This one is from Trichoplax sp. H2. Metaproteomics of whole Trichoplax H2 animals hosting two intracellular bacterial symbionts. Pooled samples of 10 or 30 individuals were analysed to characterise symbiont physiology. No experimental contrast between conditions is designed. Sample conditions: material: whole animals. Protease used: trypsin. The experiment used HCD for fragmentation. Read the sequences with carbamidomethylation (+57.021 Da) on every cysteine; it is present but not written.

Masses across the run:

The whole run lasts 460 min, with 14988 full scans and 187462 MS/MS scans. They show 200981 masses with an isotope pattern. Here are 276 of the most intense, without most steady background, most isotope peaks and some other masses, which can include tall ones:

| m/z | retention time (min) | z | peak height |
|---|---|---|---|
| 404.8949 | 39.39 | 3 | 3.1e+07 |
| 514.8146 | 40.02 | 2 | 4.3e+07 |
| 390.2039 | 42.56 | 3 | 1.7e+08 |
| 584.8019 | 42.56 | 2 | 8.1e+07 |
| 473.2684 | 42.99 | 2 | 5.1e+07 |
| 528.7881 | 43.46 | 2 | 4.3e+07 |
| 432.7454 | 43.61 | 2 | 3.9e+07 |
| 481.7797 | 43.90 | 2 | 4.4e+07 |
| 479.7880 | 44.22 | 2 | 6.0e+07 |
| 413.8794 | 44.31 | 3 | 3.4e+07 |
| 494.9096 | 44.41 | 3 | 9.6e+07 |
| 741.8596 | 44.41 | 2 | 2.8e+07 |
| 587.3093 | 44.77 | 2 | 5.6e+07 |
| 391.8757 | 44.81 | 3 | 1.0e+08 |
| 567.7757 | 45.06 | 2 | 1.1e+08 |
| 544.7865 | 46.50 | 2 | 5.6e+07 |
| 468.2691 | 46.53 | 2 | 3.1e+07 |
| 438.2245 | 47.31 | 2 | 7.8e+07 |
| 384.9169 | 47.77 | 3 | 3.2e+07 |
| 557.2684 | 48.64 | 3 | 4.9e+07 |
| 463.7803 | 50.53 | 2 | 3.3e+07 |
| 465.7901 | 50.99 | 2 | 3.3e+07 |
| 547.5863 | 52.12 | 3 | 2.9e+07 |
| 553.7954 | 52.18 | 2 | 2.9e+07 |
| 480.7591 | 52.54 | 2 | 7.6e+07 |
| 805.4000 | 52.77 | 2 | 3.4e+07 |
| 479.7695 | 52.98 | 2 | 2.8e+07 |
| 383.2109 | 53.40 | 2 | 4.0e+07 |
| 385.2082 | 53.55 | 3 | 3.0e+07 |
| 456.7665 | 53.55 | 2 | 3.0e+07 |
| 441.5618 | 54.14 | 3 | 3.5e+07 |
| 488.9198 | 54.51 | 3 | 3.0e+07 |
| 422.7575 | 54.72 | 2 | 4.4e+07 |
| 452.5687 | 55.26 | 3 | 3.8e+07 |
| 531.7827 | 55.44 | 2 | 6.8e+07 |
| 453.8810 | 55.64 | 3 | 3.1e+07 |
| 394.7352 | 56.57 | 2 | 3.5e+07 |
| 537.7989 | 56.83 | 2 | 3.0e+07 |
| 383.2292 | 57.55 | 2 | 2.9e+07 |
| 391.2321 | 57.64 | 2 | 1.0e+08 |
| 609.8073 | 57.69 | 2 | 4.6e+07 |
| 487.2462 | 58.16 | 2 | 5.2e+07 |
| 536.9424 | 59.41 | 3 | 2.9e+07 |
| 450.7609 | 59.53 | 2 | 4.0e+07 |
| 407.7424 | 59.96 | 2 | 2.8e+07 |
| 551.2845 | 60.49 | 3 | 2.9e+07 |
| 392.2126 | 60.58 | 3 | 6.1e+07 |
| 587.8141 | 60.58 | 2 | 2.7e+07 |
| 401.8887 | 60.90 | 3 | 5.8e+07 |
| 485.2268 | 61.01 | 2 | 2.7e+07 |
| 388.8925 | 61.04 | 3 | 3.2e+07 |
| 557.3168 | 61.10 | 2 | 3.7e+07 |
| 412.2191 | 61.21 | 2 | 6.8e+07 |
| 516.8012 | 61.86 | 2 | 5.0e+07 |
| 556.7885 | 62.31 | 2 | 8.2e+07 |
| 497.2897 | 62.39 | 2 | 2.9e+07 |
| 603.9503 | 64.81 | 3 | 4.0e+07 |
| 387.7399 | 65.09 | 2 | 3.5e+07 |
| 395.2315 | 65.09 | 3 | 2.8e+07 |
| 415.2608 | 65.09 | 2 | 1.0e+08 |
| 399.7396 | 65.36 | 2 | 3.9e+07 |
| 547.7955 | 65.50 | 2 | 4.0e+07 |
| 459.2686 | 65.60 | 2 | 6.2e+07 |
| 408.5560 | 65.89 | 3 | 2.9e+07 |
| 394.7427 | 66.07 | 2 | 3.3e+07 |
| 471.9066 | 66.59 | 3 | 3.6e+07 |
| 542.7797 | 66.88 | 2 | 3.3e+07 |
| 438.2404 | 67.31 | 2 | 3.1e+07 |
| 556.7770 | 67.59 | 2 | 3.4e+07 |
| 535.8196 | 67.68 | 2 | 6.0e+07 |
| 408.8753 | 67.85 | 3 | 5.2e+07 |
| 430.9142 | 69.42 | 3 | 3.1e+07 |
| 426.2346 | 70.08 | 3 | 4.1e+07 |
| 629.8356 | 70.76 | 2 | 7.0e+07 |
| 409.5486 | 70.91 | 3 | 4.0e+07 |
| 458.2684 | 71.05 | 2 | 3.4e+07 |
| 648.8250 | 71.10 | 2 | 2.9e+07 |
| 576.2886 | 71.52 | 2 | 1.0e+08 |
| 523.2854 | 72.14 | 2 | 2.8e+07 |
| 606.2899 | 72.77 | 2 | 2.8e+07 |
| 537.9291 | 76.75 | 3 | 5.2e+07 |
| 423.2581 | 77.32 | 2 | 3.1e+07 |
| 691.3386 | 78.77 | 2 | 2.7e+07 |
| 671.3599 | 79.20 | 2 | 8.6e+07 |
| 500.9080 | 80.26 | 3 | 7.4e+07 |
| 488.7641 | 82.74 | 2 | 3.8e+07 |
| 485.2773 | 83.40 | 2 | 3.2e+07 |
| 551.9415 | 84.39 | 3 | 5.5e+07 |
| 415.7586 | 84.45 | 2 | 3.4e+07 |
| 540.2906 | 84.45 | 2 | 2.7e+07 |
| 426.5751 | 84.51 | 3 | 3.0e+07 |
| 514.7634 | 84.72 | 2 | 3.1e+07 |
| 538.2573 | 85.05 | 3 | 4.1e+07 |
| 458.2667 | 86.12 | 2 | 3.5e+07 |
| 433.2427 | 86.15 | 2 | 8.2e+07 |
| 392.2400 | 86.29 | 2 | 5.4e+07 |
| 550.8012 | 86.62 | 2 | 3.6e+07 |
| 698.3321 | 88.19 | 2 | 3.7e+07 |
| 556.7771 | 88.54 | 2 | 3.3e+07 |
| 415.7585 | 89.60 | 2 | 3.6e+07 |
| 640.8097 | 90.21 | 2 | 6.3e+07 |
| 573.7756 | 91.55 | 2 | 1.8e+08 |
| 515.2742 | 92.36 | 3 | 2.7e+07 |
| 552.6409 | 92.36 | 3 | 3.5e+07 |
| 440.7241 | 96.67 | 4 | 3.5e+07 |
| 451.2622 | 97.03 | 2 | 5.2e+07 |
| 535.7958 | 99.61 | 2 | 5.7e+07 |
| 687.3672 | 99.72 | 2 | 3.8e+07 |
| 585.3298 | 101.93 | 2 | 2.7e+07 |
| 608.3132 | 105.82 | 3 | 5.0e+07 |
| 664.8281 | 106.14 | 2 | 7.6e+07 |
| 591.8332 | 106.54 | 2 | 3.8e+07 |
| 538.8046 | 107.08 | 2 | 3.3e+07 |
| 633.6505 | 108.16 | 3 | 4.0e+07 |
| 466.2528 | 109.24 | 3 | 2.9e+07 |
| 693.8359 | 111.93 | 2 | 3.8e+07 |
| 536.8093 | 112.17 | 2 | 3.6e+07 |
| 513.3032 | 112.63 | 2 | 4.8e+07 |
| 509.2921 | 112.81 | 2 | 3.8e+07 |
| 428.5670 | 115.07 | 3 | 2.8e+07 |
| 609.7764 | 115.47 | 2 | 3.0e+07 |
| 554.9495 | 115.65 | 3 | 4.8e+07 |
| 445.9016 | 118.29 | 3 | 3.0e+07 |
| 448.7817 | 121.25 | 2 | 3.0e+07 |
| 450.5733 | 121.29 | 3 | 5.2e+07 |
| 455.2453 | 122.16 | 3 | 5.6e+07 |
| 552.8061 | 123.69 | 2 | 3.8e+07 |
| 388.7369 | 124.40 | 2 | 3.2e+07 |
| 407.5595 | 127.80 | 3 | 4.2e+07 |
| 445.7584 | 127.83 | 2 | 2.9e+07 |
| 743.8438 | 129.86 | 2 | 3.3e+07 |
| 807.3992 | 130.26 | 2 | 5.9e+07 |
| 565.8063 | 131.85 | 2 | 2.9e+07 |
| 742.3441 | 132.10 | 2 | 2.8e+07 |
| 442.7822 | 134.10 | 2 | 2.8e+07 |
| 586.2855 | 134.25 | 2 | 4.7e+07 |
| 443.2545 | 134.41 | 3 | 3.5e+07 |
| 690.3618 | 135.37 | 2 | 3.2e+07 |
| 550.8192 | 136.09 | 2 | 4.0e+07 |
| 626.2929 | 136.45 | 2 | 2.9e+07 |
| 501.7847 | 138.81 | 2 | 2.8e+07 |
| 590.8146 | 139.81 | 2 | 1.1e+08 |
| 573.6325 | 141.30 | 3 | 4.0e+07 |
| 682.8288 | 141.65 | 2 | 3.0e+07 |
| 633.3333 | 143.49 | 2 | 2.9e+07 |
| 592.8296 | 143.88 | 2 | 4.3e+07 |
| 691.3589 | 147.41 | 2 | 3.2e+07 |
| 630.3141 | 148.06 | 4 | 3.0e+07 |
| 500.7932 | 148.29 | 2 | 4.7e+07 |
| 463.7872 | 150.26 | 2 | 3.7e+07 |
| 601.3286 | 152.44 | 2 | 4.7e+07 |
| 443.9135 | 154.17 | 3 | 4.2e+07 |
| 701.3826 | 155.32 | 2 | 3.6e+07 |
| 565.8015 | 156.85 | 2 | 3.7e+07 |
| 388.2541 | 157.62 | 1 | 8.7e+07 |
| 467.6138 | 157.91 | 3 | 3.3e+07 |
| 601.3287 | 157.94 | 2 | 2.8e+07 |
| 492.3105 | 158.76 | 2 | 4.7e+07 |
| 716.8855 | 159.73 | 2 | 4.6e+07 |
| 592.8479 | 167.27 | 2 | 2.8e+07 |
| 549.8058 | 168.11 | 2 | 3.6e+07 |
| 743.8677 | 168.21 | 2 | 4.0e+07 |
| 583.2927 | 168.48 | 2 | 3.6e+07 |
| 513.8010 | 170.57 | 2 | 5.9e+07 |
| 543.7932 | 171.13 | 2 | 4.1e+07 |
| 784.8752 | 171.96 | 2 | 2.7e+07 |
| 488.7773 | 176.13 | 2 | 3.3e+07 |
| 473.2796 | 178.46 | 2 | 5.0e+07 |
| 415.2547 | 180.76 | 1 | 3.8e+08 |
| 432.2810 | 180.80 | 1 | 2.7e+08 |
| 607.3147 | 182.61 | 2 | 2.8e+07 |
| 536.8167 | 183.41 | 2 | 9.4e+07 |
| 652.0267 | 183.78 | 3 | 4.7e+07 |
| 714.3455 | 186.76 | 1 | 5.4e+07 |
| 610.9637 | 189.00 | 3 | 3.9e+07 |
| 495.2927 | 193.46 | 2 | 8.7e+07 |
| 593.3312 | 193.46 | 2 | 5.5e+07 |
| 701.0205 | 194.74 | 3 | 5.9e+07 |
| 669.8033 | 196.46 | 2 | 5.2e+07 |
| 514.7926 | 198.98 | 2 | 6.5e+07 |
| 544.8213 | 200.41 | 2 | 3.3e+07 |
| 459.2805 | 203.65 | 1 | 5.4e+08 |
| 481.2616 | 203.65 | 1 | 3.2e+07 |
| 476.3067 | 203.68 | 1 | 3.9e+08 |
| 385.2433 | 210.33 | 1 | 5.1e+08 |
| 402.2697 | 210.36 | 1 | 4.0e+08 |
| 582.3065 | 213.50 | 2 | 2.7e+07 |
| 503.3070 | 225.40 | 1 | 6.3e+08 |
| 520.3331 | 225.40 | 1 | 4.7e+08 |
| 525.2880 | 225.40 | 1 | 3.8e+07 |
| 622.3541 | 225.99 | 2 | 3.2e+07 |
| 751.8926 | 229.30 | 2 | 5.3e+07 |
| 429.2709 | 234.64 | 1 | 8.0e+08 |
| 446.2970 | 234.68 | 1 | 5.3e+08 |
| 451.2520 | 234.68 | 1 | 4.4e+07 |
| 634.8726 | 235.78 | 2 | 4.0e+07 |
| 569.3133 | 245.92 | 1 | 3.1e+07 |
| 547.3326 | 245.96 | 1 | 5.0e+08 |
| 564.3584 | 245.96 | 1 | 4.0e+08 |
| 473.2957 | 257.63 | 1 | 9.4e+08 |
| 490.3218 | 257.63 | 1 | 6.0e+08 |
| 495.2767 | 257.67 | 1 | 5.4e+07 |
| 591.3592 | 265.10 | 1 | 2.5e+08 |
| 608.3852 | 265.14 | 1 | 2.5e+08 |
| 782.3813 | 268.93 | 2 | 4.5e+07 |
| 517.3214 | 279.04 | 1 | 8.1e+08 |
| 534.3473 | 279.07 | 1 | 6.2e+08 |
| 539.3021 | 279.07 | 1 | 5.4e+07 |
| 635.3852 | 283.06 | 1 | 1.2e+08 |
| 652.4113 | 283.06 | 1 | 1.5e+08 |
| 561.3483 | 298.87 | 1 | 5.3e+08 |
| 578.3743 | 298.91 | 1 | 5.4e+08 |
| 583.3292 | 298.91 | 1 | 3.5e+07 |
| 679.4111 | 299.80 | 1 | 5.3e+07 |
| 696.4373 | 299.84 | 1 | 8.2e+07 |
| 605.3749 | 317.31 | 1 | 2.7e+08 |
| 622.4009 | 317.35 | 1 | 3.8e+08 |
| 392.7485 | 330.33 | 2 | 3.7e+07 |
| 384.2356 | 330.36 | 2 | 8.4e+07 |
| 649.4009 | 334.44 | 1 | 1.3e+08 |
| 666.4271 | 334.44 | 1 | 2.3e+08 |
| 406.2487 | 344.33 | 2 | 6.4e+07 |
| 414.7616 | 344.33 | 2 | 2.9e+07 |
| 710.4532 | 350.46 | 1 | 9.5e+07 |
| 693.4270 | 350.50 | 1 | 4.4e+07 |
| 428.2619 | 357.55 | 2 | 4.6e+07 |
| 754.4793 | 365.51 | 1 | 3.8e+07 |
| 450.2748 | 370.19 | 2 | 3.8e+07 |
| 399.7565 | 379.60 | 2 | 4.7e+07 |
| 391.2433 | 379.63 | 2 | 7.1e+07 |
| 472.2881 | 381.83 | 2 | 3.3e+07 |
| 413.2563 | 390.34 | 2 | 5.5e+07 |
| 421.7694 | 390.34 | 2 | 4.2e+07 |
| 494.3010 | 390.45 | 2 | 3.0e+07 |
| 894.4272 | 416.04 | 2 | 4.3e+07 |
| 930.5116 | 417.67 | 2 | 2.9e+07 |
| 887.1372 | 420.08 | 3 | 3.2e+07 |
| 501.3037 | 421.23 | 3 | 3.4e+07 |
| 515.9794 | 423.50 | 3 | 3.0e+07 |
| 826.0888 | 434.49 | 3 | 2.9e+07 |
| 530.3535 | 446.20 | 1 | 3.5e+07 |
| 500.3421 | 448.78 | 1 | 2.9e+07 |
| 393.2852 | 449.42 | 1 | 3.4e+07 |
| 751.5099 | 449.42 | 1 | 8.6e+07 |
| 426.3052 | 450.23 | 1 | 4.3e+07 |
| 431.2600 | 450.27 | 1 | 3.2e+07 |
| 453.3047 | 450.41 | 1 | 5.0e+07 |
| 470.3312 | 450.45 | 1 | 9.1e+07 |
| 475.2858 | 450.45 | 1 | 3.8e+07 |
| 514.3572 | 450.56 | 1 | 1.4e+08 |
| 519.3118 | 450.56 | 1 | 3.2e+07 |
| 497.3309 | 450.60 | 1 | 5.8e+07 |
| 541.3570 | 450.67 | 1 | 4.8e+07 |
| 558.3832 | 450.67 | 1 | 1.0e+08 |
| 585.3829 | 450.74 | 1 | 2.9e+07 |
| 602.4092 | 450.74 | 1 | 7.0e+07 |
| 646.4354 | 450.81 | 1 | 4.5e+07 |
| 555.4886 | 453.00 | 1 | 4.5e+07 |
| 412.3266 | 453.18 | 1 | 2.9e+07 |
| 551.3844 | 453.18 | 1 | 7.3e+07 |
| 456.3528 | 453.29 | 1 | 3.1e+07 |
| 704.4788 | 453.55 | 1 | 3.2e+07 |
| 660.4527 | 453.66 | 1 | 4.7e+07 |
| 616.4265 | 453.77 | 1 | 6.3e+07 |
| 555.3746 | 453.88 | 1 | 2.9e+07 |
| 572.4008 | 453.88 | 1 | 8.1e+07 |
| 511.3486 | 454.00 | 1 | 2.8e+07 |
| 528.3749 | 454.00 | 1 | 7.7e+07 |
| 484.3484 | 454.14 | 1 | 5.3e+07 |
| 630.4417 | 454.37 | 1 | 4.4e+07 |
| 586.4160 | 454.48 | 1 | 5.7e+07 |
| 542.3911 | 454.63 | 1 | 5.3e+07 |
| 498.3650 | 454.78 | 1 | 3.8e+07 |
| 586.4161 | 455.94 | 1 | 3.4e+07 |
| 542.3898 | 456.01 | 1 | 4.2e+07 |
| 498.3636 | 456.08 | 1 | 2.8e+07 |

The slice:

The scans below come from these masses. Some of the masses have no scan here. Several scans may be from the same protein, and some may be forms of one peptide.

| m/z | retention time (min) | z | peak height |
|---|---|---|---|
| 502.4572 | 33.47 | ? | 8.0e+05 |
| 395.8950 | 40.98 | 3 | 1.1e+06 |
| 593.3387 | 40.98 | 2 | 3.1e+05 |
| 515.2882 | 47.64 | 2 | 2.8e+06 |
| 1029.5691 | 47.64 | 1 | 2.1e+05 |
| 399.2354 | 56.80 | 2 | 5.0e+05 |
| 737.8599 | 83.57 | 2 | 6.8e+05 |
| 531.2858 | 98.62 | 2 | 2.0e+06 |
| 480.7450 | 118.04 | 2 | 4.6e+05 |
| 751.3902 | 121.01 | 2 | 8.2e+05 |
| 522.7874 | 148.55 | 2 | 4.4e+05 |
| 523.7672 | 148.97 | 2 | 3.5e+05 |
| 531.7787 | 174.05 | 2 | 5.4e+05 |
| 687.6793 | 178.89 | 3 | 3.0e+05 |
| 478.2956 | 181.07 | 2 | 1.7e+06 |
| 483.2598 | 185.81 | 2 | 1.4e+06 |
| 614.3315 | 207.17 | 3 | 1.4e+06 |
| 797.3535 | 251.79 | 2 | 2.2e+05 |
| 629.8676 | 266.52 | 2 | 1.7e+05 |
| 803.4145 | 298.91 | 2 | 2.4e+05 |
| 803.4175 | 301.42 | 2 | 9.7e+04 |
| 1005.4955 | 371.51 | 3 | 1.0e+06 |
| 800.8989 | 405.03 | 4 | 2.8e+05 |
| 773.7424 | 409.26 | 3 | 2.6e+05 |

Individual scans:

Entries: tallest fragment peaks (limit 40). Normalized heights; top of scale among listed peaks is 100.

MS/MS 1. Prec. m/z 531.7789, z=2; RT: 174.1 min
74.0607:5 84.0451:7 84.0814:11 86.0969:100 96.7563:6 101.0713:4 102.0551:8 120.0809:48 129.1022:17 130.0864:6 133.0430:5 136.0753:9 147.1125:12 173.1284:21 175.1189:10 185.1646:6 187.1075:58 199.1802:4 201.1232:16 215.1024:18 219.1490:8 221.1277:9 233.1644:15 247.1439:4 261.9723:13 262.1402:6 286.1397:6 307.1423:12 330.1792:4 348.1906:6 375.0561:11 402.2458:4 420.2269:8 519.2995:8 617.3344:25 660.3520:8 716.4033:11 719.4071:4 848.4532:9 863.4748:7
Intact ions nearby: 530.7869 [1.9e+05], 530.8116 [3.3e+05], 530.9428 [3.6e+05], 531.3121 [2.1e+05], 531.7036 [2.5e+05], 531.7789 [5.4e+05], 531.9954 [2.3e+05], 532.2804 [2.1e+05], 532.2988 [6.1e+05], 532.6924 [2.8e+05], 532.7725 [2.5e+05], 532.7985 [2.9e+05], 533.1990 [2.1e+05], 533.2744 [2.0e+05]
Potential peptides: {"DVESIVLCK": "99%"}
Peak assignments:
84.0451: Imm-E-H2O
84.0814: Imm-K-NH3
86.0969: Imm-L/I
102.0551: Imm-E
129.1022: y1-H2O
130.0864: y1-NH3
133.0430: Imm-C(cam)
147.1125: y1
187.1075: a2
215.1024: b2
307.1423: y2
420.2269: y3
519.2995: y4
719.4071: y6
848.4532: y7
Looks chimeric with: SLFVGSALGGR, 2+, precursor 532.30. Ions: y1 175.1189, b2 201.1232, b3 348.1906, y4 402.2458, y7 617.3344, y8 716.4033, y9 863.4748

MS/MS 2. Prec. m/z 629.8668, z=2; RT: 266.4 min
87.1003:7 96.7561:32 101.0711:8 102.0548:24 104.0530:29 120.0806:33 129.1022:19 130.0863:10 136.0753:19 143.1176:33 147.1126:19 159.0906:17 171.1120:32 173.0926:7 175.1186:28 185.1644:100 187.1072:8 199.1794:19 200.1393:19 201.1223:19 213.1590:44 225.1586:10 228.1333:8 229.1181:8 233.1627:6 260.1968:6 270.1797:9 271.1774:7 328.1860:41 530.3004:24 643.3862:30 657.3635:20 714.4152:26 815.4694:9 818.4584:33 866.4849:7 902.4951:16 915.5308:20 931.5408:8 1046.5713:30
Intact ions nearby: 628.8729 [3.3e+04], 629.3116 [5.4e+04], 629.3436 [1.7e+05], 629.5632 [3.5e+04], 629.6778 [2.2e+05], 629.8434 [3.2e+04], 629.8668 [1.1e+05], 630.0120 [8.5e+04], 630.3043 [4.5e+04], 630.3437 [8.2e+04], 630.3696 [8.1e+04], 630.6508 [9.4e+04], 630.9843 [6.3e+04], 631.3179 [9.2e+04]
Potential peptides: {"VLDLSQLTELK": "99%"}
Peak assignments:
101.0711: Imm-Q
102.0548: Imm-E
129.1022: y1-H2O
130.0863: y1-NH3
147.1126: y1
185.1644: a2
213.1590: b2
260.1968: y2
328.1860: b3
818.4584: y7
931.5408: y8
1046.5713: y9

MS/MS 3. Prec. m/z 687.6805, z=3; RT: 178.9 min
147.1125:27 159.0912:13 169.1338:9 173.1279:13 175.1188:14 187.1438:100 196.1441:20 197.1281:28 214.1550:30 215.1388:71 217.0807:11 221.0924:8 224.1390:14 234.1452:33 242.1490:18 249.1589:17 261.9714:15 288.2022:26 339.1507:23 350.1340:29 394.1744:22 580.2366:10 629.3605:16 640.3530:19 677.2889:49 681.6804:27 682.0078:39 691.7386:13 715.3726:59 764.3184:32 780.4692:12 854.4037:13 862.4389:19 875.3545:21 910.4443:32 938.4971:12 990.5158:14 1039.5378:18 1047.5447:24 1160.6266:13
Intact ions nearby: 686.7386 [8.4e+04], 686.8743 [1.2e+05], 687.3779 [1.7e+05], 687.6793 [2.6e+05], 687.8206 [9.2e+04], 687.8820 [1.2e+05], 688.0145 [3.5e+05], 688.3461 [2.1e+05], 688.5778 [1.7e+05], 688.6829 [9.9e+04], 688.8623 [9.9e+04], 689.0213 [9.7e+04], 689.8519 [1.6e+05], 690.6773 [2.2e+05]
Potential peptides: {"QLLTDRLDTLQSPADCSK": "90%"}
Peak assignments:
147.1125: y1
187.1438: internal-LT-CO
197.1281: internal-LT-H2O
214.1550: a2
215.1388: internal-LT
217.0807: internal-TD
224.1390: b2-H2O
234.1452: y2
242.1490: b2
339.1507: y6^2
394.1744: y3
580.2366: y5
640.3530: b11-H2O^2
677.2889: y6
681.6804: prec-H2O^3
682.0078: prec-NH3^3
764.3184: y7
875.3545: y8-NH3
910.4443: y16^2
938.4971: b8-NH3
1039.5378: b9-NH3

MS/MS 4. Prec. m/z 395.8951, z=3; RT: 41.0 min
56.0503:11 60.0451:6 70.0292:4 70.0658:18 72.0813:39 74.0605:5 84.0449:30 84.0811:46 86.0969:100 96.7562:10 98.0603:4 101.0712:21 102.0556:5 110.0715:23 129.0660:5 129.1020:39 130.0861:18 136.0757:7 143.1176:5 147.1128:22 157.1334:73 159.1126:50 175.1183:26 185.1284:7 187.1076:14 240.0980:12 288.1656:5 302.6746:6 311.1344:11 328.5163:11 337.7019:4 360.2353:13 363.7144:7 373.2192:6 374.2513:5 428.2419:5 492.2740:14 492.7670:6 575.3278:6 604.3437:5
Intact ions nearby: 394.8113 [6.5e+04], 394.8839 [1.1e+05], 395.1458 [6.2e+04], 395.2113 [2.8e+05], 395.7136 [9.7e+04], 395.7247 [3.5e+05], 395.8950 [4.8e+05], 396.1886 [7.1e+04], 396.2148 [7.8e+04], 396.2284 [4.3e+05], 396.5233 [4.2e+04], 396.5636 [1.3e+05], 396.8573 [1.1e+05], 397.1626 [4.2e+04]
Potential peptides: {"ALQQAVSQGKR": "99%"}
Peak assignments:
60.0451: Imm-S
72.0813: Imm-V
84.0449: Imm-Q-NH3
84.0811: Imm-K-NH3
86.0969: Imm-L/I
101.0712: Imm-Q
157.1334: a2
159.1126: internal-VS-CO
175.1183: y1
185.1284: b2
187.1076: internal-VS
288.1656: y5^2
337.7019: y6^2
360.2353: y3
373.2192: y7^2
428.2419: y8-H2O^2
492.2740: y9-H2O^2
492.7670: y9-NH3^2
575.3278: y5

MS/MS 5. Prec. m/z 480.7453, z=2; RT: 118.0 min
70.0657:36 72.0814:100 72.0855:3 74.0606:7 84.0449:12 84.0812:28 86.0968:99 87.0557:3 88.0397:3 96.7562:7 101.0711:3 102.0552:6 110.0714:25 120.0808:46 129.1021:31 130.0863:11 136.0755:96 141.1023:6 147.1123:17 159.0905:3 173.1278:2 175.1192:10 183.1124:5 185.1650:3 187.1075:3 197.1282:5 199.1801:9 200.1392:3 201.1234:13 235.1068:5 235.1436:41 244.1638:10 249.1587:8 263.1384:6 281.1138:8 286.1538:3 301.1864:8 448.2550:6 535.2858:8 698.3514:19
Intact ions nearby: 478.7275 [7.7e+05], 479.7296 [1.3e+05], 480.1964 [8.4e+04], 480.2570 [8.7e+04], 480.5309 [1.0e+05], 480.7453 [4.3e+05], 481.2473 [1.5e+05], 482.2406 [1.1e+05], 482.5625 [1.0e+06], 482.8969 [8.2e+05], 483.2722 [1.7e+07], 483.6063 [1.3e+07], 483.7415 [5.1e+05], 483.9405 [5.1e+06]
Potential peptides: {"VYYSFGPK": "99%"}
Peak assignments:
70.0657: Imm-P
72.0814: Imm-V
84.0812: Imm-K-NH3
120.0808: Imm-F
129.1021: y1-H2O
130.0863: y1-NH3
136.0755: Imm-Y
147.1123: y1
235.1068: internal-SF
235.1436: a2
244.1638: y2
263.1384: b2
301.1864: y3
448.2550: y4
535.2858: y5
698.3514: y6

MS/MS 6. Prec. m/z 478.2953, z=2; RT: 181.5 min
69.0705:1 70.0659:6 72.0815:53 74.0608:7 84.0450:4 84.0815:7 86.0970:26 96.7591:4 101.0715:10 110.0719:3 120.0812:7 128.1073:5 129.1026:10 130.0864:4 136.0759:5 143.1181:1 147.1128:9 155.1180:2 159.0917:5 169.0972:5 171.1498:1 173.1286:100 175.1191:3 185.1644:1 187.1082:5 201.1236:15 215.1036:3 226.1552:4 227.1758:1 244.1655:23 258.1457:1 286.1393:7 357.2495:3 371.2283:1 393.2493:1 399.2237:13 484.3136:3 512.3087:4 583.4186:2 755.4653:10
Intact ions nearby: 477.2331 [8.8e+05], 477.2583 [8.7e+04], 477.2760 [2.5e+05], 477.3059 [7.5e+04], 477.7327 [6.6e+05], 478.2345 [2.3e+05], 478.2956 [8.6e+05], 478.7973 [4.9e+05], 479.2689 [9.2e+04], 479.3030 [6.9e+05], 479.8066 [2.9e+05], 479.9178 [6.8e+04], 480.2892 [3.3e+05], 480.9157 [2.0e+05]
Potential peptides: {"TVGDILLPK": "99%"}
Peak assignments:
70.0659: Imm-P
72.0815: Imm-V
74.0608: a1
84.0815: Imm-K-NH3
86.0970: Imm-L/I
129.1026: y1-H2O
130.0864: y1-NH3
147.1128: y1
173.1286: a2
201.1236: b2
226.1552: y2-H2O
227.1758: internal-IL
244.1655: y2
258.1457: b3
286.1393: internal-GDI
357.2495: y3
399.2237: internal-GDIL
583.4186: y5
755.4653: y7

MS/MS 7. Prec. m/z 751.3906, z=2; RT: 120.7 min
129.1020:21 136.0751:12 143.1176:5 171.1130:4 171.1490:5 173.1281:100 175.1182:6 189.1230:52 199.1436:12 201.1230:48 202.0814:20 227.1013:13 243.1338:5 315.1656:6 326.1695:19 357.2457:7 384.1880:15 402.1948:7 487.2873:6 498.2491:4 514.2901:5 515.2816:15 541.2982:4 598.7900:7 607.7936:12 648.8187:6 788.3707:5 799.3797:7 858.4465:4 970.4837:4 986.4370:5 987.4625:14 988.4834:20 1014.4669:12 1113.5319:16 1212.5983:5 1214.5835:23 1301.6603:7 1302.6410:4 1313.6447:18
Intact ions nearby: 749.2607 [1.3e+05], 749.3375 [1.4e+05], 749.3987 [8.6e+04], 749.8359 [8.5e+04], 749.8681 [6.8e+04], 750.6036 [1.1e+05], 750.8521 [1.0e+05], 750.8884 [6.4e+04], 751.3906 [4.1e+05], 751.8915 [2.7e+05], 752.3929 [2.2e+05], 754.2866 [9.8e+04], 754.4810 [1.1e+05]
Potential peptides: {"TVSNIEEKSPEVVA": "99%"}
Peak assignments:
171.1130: y2-H2O
171.1490: internal-VV-CO
173.1281: a2
189.1230: y2
199.1436: internal-VV
201.1230: b2
202.0814: internal-SN
227.1013: internal-PE
243.1338: internal-IE
315.1656: internal-SNI
326.1695: internal-PEV
384.1880: b4-H2O
402.1948: b4
487.2873: a5
498.2491: b5-NH3
514.2901: y5
515.2816: b5
598.7900: b11-H2O^2
607.7936: b11^2
648.8187: b12-NH3^2
858.4465: y8
970.4837: b9-H2O
988.4834: b9
1214.5835: b11
1301.6603: y12
1313.6447: b12

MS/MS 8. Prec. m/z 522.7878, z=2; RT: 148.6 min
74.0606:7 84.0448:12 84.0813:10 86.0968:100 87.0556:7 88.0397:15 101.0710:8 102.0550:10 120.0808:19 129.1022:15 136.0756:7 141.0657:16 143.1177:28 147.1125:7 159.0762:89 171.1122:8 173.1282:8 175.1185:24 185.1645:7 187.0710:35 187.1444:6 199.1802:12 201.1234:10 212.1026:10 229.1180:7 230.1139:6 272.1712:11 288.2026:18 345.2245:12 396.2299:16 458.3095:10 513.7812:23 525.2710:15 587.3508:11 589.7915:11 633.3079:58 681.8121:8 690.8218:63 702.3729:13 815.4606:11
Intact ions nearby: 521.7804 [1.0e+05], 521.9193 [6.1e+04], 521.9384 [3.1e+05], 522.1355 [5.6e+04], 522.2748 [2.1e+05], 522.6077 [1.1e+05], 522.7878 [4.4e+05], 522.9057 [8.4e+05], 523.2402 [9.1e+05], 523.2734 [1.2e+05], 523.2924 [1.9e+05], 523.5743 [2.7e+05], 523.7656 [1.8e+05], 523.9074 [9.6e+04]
Potential peptides: {"QTLDELGIR": "99%"}
Peak assignments:
74.0606: Imm-T
84.0448: Imm-E-H2O
86.0968: Imm-L/I
88.0397: Imm-D
101.0710: a1
102.0550: Imm-E
175.1185: y1
212.1026: b2-H2O
230.1139: b2
288.2026: y2
345.2245: y3
458.3095: y4
513.7812: prec-H2O^2
587.3508: y5
702.3729: y6
815.4606: y7

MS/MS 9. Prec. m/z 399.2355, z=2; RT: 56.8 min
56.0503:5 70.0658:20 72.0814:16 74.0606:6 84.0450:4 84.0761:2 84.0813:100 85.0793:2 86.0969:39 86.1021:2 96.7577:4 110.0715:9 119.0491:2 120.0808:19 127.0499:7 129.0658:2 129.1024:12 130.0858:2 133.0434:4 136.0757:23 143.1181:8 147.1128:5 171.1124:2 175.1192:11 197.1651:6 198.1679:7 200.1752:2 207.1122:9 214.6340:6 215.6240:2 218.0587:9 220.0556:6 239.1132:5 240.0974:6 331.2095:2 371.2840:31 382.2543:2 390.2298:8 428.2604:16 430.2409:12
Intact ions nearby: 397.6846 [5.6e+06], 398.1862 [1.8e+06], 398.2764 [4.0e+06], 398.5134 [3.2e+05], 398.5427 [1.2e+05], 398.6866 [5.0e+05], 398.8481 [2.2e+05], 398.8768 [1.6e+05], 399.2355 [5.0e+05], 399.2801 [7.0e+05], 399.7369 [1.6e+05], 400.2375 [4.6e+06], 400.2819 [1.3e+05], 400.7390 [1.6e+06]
Potential peptides: {"QQIPVGR": "90%"}
Peak assignments:
70.0658: Imm-P
72.0814: Imm-V
84.0450: Imm-Q-NH3
86.0969: Imm-L/I
175.1192: y1
214.6340: y4^2
239.1132: b2-H2O
240.0974: b2-NH3
331.2095: y3
390.2298: prec-H2O^2
428.2604: y4

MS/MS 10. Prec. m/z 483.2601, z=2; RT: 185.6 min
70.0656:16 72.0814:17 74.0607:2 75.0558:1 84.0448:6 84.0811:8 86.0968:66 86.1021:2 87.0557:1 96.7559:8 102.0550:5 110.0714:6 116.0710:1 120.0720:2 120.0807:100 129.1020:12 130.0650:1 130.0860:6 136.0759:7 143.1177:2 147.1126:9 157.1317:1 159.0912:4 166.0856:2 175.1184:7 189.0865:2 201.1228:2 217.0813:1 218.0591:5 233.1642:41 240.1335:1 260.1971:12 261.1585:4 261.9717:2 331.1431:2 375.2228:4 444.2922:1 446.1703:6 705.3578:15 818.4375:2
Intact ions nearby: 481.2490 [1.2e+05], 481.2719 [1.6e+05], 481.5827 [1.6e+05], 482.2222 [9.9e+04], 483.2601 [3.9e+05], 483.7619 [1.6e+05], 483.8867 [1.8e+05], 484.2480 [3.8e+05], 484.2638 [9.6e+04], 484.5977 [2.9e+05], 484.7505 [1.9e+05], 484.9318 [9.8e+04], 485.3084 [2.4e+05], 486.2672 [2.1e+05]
Potential peptides: {"FLGCIDLK": "98%"}
Peak assignments:
84.0811: Imm-K-NH3
86.0968: Imm-L/I
120.0807: Imm-F
129.1020: y1-H2O
130.0860: y1-NH3
147.1126: y1
218.0591: internal-GC
233.1642: a2
260.1971: y2
261.1585: b2
331.1431: internal-LGC
375.2228: y3
446.1703: internal-GCID
705.3578: y6
818.4375: y7

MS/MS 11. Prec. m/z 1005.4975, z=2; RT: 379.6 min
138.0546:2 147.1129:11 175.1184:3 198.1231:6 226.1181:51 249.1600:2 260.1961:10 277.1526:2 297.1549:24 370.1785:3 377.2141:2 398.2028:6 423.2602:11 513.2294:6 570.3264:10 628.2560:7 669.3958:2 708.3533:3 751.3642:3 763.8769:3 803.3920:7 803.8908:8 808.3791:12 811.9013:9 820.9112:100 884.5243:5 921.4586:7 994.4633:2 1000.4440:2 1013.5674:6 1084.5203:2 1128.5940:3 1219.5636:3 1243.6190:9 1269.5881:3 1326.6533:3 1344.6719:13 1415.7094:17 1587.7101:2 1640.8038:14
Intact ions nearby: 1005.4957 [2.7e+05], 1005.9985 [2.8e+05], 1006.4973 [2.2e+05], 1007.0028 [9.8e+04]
Potential peptides: no peptide assigned

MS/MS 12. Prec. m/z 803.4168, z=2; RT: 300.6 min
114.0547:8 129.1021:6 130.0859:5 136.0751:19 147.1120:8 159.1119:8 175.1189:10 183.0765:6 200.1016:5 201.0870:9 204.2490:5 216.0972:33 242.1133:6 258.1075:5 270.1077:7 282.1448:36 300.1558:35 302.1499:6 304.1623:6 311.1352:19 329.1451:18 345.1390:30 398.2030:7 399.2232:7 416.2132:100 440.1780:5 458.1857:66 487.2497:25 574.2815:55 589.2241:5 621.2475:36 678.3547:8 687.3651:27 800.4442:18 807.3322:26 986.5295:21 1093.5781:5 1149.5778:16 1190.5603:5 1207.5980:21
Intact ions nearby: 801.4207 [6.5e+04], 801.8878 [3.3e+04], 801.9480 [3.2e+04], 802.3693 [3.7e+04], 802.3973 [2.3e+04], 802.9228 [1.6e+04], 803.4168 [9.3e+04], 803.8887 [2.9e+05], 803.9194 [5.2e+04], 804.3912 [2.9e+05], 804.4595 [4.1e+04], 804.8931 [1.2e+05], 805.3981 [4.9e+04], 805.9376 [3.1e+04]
Potential peptides: {"(+42.01)-ASVVNTNTVNFLER": "99%"}
Peak assignments:
114.0547: b1
175.1189: y1
183.0765: b2-H2O
201.0870: b2
282.1448: b3-H2O
300.1558: b3
304.1623: y2
399.2232: b4
416.2132: internal-TNTV
678.3547: y5
1093.5781: y9
1207.5980: y10

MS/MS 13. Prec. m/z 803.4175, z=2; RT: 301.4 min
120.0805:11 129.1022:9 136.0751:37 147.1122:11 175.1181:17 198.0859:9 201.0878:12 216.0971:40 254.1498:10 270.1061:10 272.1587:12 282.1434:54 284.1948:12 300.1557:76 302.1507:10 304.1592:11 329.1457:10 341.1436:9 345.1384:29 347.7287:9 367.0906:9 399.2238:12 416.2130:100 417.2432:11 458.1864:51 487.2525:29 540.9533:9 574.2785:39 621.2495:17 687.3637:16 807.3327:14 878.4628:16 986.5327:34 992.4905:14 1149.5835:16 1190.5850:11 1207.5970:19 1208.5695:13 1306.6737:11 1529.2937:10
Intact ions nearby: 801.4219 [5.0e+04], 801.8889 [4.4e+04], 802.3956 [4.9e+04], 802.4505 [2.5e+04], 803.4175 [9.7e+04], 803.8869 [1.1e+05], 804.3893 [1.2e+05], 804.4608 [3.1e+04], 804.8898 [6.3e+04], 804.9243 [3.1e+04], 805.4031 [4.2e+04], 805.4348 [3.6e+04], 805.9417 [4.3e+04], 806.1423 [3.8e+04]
Same precursor as scan 12. The peaks in common include that scan's b2, b3, b4, y1, y2 and y10.
Potential peptides: {"(+42.01)-ASVVNTNTVNFLER": "99%"}
Peak assignments:
120.0805: Imm-F
175.1181: y1
201.0878: b2
272.1587: a3
282.1434: b3-H2O
300.1557: b3
304.1592: y2
399.2238: b4
416.2130: internal-TNTV
417.2432: y3
878.4628: y7
1190.5850: y10-NH3
1207.5970: y10
1306.6737: y11

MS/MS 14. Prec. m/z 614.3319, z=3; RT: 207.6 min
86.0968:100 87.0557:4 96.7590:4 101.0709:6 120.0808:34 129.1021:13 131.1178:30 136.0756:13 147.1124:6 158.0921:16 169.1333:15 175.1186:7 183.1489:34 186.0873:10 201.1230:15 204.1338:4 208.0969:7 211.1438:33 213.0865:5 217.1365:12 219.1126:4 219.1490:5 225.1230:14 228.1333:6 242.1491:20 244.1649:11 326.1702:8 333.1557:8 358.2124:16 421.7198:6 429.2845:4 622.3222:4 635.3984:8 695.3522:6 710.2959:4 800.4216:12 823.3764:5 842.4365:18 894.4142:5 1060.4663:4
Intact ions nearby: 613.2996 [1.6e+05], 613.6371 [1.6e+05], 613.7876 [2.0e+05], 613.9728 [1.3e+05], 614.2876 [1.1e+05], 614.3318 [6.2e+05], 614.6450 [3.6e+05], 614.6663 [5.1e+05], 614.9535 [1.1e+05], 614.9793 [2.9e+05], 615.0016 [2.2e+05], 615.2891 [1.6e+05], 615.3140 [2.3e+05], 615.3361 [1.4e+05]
Potential peptides: {"LQPLFVSVDPERDTPK": "90%"}
Peak assignments:
86.0968: Imm-L/I
101.0709: Imm-Q
120.0808: Imm-F
129.1021: y1-H2O
147.1124: y1
183.1489: internal-PL-CO
211.1438: internal-PL
213.0865: internal-DP
225.1230: b2-NH3
242.1491: b2
244.1649: y2
358.2124: internal-PLF
421.7198: y7^2
695.3522: y12^2
800.4216: y14^2
842.4365: y7

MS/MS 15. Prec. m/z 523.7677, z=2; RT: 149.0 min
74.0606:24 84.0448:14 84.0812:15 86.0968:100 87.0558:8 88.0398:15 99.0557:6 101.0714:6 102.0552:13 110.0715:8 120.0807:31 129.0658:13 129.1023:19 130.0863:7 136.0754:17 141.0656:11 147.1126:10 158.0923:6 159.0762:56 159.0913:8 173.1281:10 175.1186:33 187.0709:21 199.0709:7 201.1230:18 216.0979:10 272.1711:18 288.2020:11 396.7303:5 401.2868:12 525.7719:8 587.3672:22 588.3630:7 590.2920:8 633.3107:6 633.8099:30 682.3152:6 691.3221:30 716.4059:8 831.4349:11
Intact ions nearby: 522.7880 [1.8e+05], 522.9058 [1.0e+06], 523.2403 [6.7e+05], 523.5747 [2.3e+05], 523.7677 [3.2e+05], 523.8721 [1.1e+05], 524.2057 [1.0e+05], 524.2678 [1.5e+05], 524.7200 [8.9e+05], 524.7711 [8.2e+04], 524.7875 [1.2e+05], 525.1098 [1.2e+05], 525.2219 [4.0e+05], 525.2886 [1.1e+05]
Potential peptides: {"TNDEWIIR": "99%"}
Peak assignments:
74.0606: a1
84.0448: Imm-E-H2O
86.0968: Imm-L/I
87.0558: Imm-N
88.0398: Imm-D
102.0552: Imm-E
158.0923: y1-NH3
159.0913: Imm-W
175.1186: y1
199.0709: b2-NH3
216.0979: b2
288.2020: y2
401.2868: y3
587.3672: y4
716.4059: y5
831.4349: y6

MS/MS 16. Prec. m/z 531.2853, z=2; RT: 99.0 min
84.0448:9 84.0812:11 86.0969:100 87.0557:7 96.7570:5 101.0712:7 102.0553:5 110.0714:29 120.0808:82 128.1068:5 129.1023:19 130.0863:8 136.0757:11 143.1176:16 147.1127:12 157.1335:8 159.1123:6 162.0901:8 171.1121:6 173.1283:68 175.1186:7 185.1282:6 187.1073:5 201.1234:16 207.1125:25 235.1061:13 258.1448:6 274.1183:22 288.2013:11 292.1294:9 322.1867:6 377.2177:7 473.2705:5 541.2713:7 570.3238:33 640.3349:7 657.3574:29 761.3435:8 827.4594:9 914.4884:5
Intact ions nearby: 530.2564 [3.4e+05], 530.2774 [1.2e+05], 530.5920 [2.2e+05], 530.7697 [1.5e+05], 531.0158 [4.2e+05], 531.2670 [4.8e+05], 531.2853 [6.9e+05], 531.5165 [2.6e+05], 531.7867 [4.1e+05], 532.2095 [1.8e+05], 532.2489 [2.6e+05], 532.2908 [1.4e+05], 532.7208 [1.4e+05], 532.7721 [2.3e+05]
Potential peptides: {"FSGISPPTQK": "99%"}
Peak assignments:
84.0448: Imm-Q-NH3
84.0812: Imm-K-NH3
86.0969: Imm-L/I
101.0712: Imm-Q
120.0808: Imm-F
129.1023: y1-H2O
130.0863: y1-NH3
143.1176: internal-GI-CO
147.1127: y1
171.1121: internal-GI
173.1283: internal-IS-CO
201.1234: internal-IS
207.1125: a2
235.1061: b2
258.1448: y2-NH3
274.1183: b3-H2O
292.1294: b3
473.2705: y4
570.3238: y5
640.3349: y6-NH3
657.3574: y6
827.4594: y8
914.4884: y9

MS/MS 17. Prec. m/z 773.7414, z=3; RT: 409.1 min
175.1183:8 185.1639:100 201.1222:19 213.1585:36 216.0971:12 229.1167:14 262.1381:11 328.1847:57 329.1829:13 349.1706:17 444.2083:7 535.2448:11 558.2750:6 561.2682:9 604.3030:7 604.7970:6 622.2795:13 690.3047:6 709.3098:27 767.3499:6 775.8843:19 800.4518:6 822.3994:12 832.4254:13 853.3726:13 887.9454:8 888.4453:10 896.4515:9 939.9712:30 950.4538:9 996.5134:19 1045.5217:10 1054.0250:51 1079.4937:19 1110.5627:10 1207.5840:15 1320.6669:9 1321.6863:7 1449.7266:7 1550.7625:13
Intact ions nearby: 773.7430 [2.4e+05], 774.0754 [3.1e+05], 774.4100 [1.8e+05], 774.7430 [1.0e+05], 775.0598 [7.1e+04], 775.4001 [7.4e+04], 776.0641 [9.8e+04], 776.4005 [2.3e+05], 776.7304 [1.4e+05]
Against scan 2, the neutral mass is about 1060.48 Da heavier. Shared peaks include scan 2's b2 and b3. Shifted by that mass: scan 2's y1 to 1207.5840 (y10 here), y2 to 1320.6669 (y11 here).
Potential peptides: {"VLDLSQLTELKEQISSWSDK": "99%"}
Peak assignments:
185.1639: a2
201.1222: internal-LS
213.1585: b2
216.0971: internal-SQ
229.1167: internal-LD
262.1381: y2
328.1847: b3
329.1829: internal-LSQ
349.1706: y3
444.2083: internal-DLSQ
535.2448: y4
604.3030: y10^2
622.2795: y5
709.3098: y6
775.8843: y13^2
822.3994: y7
832.4254: y14^2
887.9454: y15-NH3^2
888.4453: y15-NH3^2 iso1
896.4515: y15^2
939.9712: y16^2
950.4538: y8
996.5134: y17^2
1045.5217: y18-NH3^2
1054.0250: y18^2
1079.4937: y9
1110.5627: y19^2
1207.5840: y10
1320.6669: y11
1449.7266: y12
1550.7625: y13

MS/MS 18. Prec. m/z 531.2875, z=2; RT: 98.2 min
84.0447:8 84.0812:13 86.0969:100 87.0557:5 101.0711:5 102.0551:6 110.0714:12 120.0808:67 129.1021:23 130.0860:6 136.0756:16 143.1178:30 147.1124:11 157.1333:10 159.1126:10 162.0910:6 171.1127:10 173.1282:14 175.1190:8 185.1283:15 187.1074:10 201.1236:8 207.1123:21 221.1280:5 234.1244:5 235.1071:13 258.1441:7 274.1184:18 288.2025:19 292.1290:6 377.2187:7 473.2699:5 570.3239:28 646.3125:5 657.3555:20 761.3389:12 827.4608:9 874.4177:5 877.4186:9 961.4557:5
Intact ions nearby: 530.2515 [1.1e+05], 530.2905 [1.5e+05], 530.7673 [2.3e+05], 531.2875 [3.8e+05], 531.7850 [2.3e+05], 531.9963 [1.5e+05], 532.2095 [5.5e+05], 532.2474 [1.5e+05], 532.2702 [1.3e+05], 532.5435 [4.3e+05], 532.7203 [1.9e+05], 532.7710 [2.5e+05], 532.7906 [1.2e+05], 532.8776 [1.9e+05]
Same precursor as scan 16. The peaks in common include that scan's b2, b3, y1, y4, y5, y6 and y8.
Potential peptides: {"FSGISPPTQK": "99%"}
Peak assignments:
84.0447: Imm-Q-NH3
84.0812: Imm-K-NH3
86.0969: Imm-L/I
101.0711: Imm-Q
120.0808: Imm-F
129.1021: y1-H2O
130.0860: y1-NH3
143.1178: internal-GI-CO
147.1124: y1
171.1127: internal-GI
173.1282: internal-IS-CO
201.1236: internal-IS
207.1123: a2
235.1071: b2
258.1441: y2-NH3
274.1184: b3-H2O
292.1290: b3
473.2699: y4
570.3239: y5
657.3555: y6
827.4608: y8

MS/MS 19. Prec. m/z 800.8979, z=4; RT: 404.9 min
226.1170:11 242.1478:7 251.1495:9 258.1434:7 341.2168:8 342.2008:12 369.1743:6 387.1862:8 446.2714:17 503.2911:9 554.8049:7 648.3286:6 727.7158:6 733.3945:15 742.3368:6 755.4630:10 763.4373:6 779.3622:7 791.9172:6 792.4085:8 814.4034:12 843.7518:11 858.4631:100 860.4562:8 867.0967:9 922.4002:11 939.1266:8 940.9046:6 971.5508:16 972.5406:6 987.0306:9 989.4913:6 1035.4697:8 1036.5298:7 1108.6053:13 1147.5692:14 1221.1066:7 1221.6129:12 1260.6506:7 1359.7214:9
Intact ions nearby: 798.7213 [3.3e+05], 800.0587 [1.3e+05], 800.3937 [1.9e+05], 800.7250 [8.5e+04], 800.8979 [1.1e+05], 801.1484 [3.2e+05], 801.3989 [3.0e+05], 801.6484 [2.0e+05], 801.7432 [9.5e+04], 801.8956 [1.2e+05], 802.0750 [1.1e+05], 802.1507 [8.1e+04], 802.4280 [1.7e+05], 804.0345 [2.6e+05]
Potential peptides: {"IGSESQASPWDGHNDADLLVHLPISDGITR": "90%"}
Peak assignments:
251.1495: internal-HL
258.1434: b3
342.2008: internal-DLL
369.1743: b4-H2O
387.1862: b4
446.2714: y4
554.8049: y10^2
648.3286: y6
742.3368: b8-H2O
814.4034: y22^3
858.4631: y8
867.0967: y24^3
940.9046: b18^2
971.5508: y9
1108.6053: y10
1221.1066: y22^2
1221.6129: y22^2 iso1

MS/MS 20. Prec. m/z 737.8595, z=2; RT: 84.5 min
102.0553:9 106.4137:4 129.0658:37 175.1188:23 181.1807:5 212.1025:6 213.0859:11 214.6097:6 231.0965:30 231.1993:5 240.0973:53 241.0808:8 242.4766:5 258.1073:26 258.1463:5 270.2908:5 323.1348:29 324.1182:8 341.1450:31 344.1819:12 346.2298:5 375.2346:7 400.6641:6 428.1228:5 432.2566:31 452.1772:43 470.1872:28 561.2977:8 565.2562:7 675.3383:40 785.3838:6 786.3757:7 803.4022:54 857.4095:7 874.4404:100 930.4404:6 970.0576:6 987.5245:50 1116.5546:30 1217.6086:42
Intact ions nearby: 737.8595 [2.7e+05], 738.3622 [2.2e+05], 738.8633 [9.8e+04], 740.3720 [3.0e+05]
Potential peptides: {"EQTELAQNEGSLR": "99%"}
Peak assignments:
102.0553: a1
175.1188: y1
213.0859: internal-TE-H2O
231.0965: internal-TE
240.0973: b2-H2O
241.0808: b2-NH3
258.1073: b2
258.1463: internal-GSL
341.1450: b3-H2O
344.1819: internal-TEL
375.2346: y3
432.2566: y4
470.1872: b4-H2O
561.2977: y5
675.3383: y6
785.3838: y7-H2O
786.3757: y7-NH3
803.4022: y7
857.4095: y8-NH3
874.4404: y8
987.5245: y9
1116.5546: y10
1217.6086: y11

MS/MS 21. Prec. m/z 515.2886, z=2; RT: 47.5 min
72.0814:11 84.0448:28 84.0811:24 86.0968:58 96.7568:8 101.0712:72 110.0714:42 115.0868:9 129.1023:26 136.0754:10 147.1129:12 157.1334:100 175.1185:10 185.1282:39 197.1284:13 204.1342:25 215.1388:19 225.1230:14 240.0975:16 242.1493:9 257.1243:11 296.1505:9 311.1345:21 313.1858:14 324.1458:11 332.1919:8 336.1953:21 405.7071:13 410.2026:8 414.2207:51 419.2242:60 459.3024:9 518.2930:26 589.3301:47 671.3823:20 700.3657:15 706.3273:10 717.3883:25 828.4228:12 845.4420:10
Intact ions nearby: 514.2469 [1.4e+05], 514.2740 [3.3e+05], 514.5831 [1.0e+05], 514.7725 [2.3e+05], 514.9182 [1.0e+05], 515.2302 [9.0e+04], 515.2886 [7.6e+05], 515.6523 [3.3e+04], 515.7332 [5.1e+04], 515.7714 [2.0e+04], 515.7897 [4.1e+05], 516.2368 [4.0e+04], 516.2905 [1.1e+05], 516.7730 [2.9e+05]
Relative to scan 4, the neutral mass is about 156.10 Da lighter. Shared peaks include scan 4's b2. Moved by the same mass: scan 4's y3 to 204.1342 (y2 here), y5 to 419.2242 (y4 here).
Potential peptides: {"ALQQAVSQGK": "99%"}
Peak assignments:
72.0814: Imm-V
84.0448: Imm-Q-NH3
84.0811: Imm-K-NH3
86.0968: Imm-L/I
101.0712: Imm-Q
129.1023: y1-H2O
147.1129: y1
157.1334: a2
185.1282: b2
204.1342: y2
242.1493: internal-LQ
257.1243: internal-QQ
313.1858: b3
332.1919: y3
414.2207: y8-H2O^2
419.2242: y4
518.2930: y5
589.3301: y6
700.3657: y7-NH3
717.3883: y7
828.4228: y8-NH3
845.4420: y8

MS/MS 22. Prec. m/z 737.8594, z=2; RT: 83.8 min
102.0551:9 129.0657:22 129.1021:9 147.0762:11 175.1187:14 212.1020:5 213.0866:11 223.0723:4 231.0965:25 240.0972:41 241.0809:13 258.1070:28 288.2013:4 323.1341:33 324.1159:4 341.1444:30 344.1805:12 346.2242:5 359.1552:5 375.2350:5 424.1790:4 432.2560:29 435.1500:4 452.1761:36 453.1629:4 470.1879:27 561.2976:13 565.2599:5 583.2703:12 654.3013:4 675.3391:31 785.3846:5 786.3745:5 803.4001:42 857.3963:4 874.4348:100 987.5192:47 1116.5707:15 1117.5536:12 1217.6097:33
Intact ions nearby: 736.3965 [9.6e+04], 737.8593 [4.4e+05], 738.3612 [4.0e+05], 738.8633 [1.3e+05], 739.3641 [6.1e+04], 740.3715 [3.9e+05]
The same precursor as scan 20. Shared peaks include that scan's y4, y5, y6, y7, y8, y9, y10 and y11.
Potential peptides: {"EQTELAQNEGSLR": "99%"}
Peak assignments:
102.0551: a1
175.1187: y1
213.0866: internal-TE-H2O
231.0965: internal-TE
240.0972: b2-H2O
241.0809: b2-NH3
258.1070: b2
288.2013: y2
341.1444: b3-H2O
344.1805: internal-TEL
359.1552: b3
375.2350: y3
432.2560: y4
470.1879: b4-H2O
561.2976: y5
583.2703: b5-H2O
654.3013: b6-H2O
675.3391: y6
785.3846: y7-H2O
786.3745: y7-NH3
803.4001: y7
874.4348: y8
987.5192: y9
1116.5707: y10
1217.6097: y11

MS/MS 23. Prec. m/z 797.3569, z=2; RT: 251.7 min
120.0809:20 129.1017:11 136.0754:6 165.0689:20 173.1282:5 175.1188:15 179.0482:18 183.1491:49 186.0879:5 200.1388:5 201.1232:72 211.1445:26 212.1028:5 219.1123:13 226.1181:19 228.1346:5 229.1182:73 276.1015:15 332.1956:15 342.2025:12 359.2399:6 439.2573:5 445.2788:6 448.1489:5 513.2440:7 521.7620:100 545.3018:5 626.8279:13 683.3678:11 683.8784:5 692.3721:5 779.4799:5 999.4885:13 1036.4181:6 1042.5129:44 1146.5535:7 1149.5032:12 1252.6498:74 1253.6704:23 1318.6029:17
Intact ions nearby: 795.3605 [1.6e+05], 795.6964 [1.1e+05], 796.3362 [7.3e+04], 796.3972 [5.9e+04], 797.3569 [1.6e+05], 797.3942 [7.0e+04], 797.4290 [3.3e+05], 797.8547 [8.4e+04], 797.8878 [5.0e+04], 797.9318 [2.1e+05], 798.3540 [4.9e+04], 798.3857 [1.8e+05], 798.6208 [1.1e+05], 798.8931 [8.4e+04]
Potential peptides: {"M(+15.99)QGDFSGYFADALR": "90%"}
Peak assignments:
120.0809: Imm-F
136.0754: Imm-Y
175.1188: y1
212.1028: b2-CH4SO
276.1015: b2
359.2399: y3
448.1489: b4
545.3018: y5
692.3721: y6
999.4885: y9
1146.5535: y10
1318.6029: y12
Looks chimeric with: DIIPLPQVNDNVEK, 2+, precursor 797.43. Ions: b2 229.1182, b3 342.2025, b4 439.2573, y9 1042.5129, y11 1252.6498

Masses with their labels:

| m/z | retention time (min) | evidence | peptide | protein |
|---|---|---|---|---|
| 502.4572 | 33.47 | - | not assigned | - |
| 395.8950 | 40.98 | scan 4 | ALQQAVSQGKR | Aminotransferase class I/classII large domain-containing protein (B3S5P5) |
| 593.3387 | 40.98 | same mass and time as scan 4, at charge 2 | ALQQAVSQGKR | Aminotransferase class I/classII large domain-containing protein (B3S5P5) |
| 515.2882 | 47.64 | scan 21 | ALQQAVSQGK | Aminotransferase class I/classII large domain-containing protein (B3S5P5) |
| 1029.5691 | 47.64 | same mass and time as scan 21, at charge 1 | ALQQAVSQGK | Aminotransferase class I/classII large domain-containing protein (B3S5P5) |
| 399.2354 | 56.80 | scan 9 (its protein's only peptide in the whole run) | QQIPVGR | WW domain-containing protein (B3RLX5) (rests on one peptide) |
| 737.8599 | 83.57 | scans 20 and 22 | EQTELAQNEGSLR | 26S proteasome non-ATPase regulatory subunit 13 (B3SC01) |
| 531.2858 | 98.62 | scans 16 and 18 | FSGISPPTQK | Aminotransferase class I/classII large domain-containing protein (B3S5P5) |
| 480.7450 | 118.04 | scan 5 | VYYSFGPK | Thioredoxin domain-containing protein (B3RZJ3) |
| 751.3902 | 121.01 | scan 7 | TVSNIEEKSPEVVA | 26S proteasome non-ATPase regulatory subunit 13 (B3SC01) |
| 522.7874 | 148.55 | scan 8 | QTLDELGIR | Aminotransferase class I/classII large domain-containing protein (B3S5P5) |
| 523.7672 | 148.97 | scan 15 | TNDEWIIR | 26S proteasome non-ATPase regulatory subunit 13 (B3SC01) |
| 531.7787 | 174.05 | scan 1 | DVESIVLCK | 26S proteasome non-ATPase regulatory subunit 13 (B3SC01) |
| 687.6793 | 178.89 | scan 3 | QLLTDRLDTLQSPADCSK | Uncharacterized protein (B3RKV6) |
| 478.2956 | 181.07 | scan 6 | TVGDILLPK | Aminotransferase class I/classII large domain-containing protein (B3S5P5) |
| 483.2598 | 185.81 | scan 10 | FLGCIDLK | 26S proteasome non-ATPase regulatory subunit 13 (B3SC01) |
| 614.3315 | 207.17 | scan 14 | LQPLFVSVDPERDTPK | Thioredoxin domain-containing protein (B3RZJ3) |
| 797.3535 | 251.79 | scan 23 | M(+15.99)QGDFSGYFADALR | 26S proteasome non-ATPase regulatory subunit 13 (B3SC01) |
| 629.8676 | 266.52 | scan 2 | VLDLSQLTELK | 26S proteasome non-ATPase regulatory subunit 13 (B3SC01) |
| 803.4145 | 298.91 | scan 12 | (+42.01)-ASVVNTNTVNFLER | 26S proteasome non-ATPase regulatory subunit 13 (B3SC01) |
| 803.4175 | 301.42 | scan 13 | (+42.01)-ASVVNTNTVNFLER | 26S proteasome non-ATPase regulatory subunit 13 (B3SC01) |
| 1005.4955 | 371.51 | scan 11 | not assigned | - |
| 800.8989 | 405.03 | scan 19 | IGSESQASPWDGHNDADLLVHLPISDGITR | Uncharacterized protein (B3RKV6) |
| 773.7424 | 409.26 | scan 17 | VLDLSQLTELKEQISSWSDK | 26S proteasome non-ATPase regulatory subunit 13 (B3SC01) |

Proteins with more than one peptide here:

- Scans 1, 2, 7, 10, 12, 13, 15, 17, 20, 22 and 23: 9 peptides of 26S proteasome non-ATPase regulatory subunit 13 (TRIADDRAFT_64377, B3SC01, Trichoplax adhaerens). These scans cover residues 2-15, 113-121, 171-192, 234-241, 263-275, 346-365 and 369-382 of its 382 residues.
- Scans 3 and 19: 2 peptides of Uncharacterized protein (TRIADDRAFT_49632, B3RKV6, Trichoplax adhaerens). These scans cover residues 21-38 and 101-130 of its 402 residues.
- Scans 4, 6, 8, 16, 18 and 21: 5 peptides of Aminotransferase class I/classII large domain-containing protein (TRIADDRAFT_64185, B3S5P5, Trichoplax adhaerens). These scans cover residues 59-67, 187-197, 303-312 and 345-353 of its 449 residues.
- Scans 5 and 14: 2 peptides of Thioredoxin domain-containing protein (TRIADDRAFT_27323, B3RZJ3, Trichoplax adhaerens). These scans cover residues 128-143 and 175-182 of its 234 residues.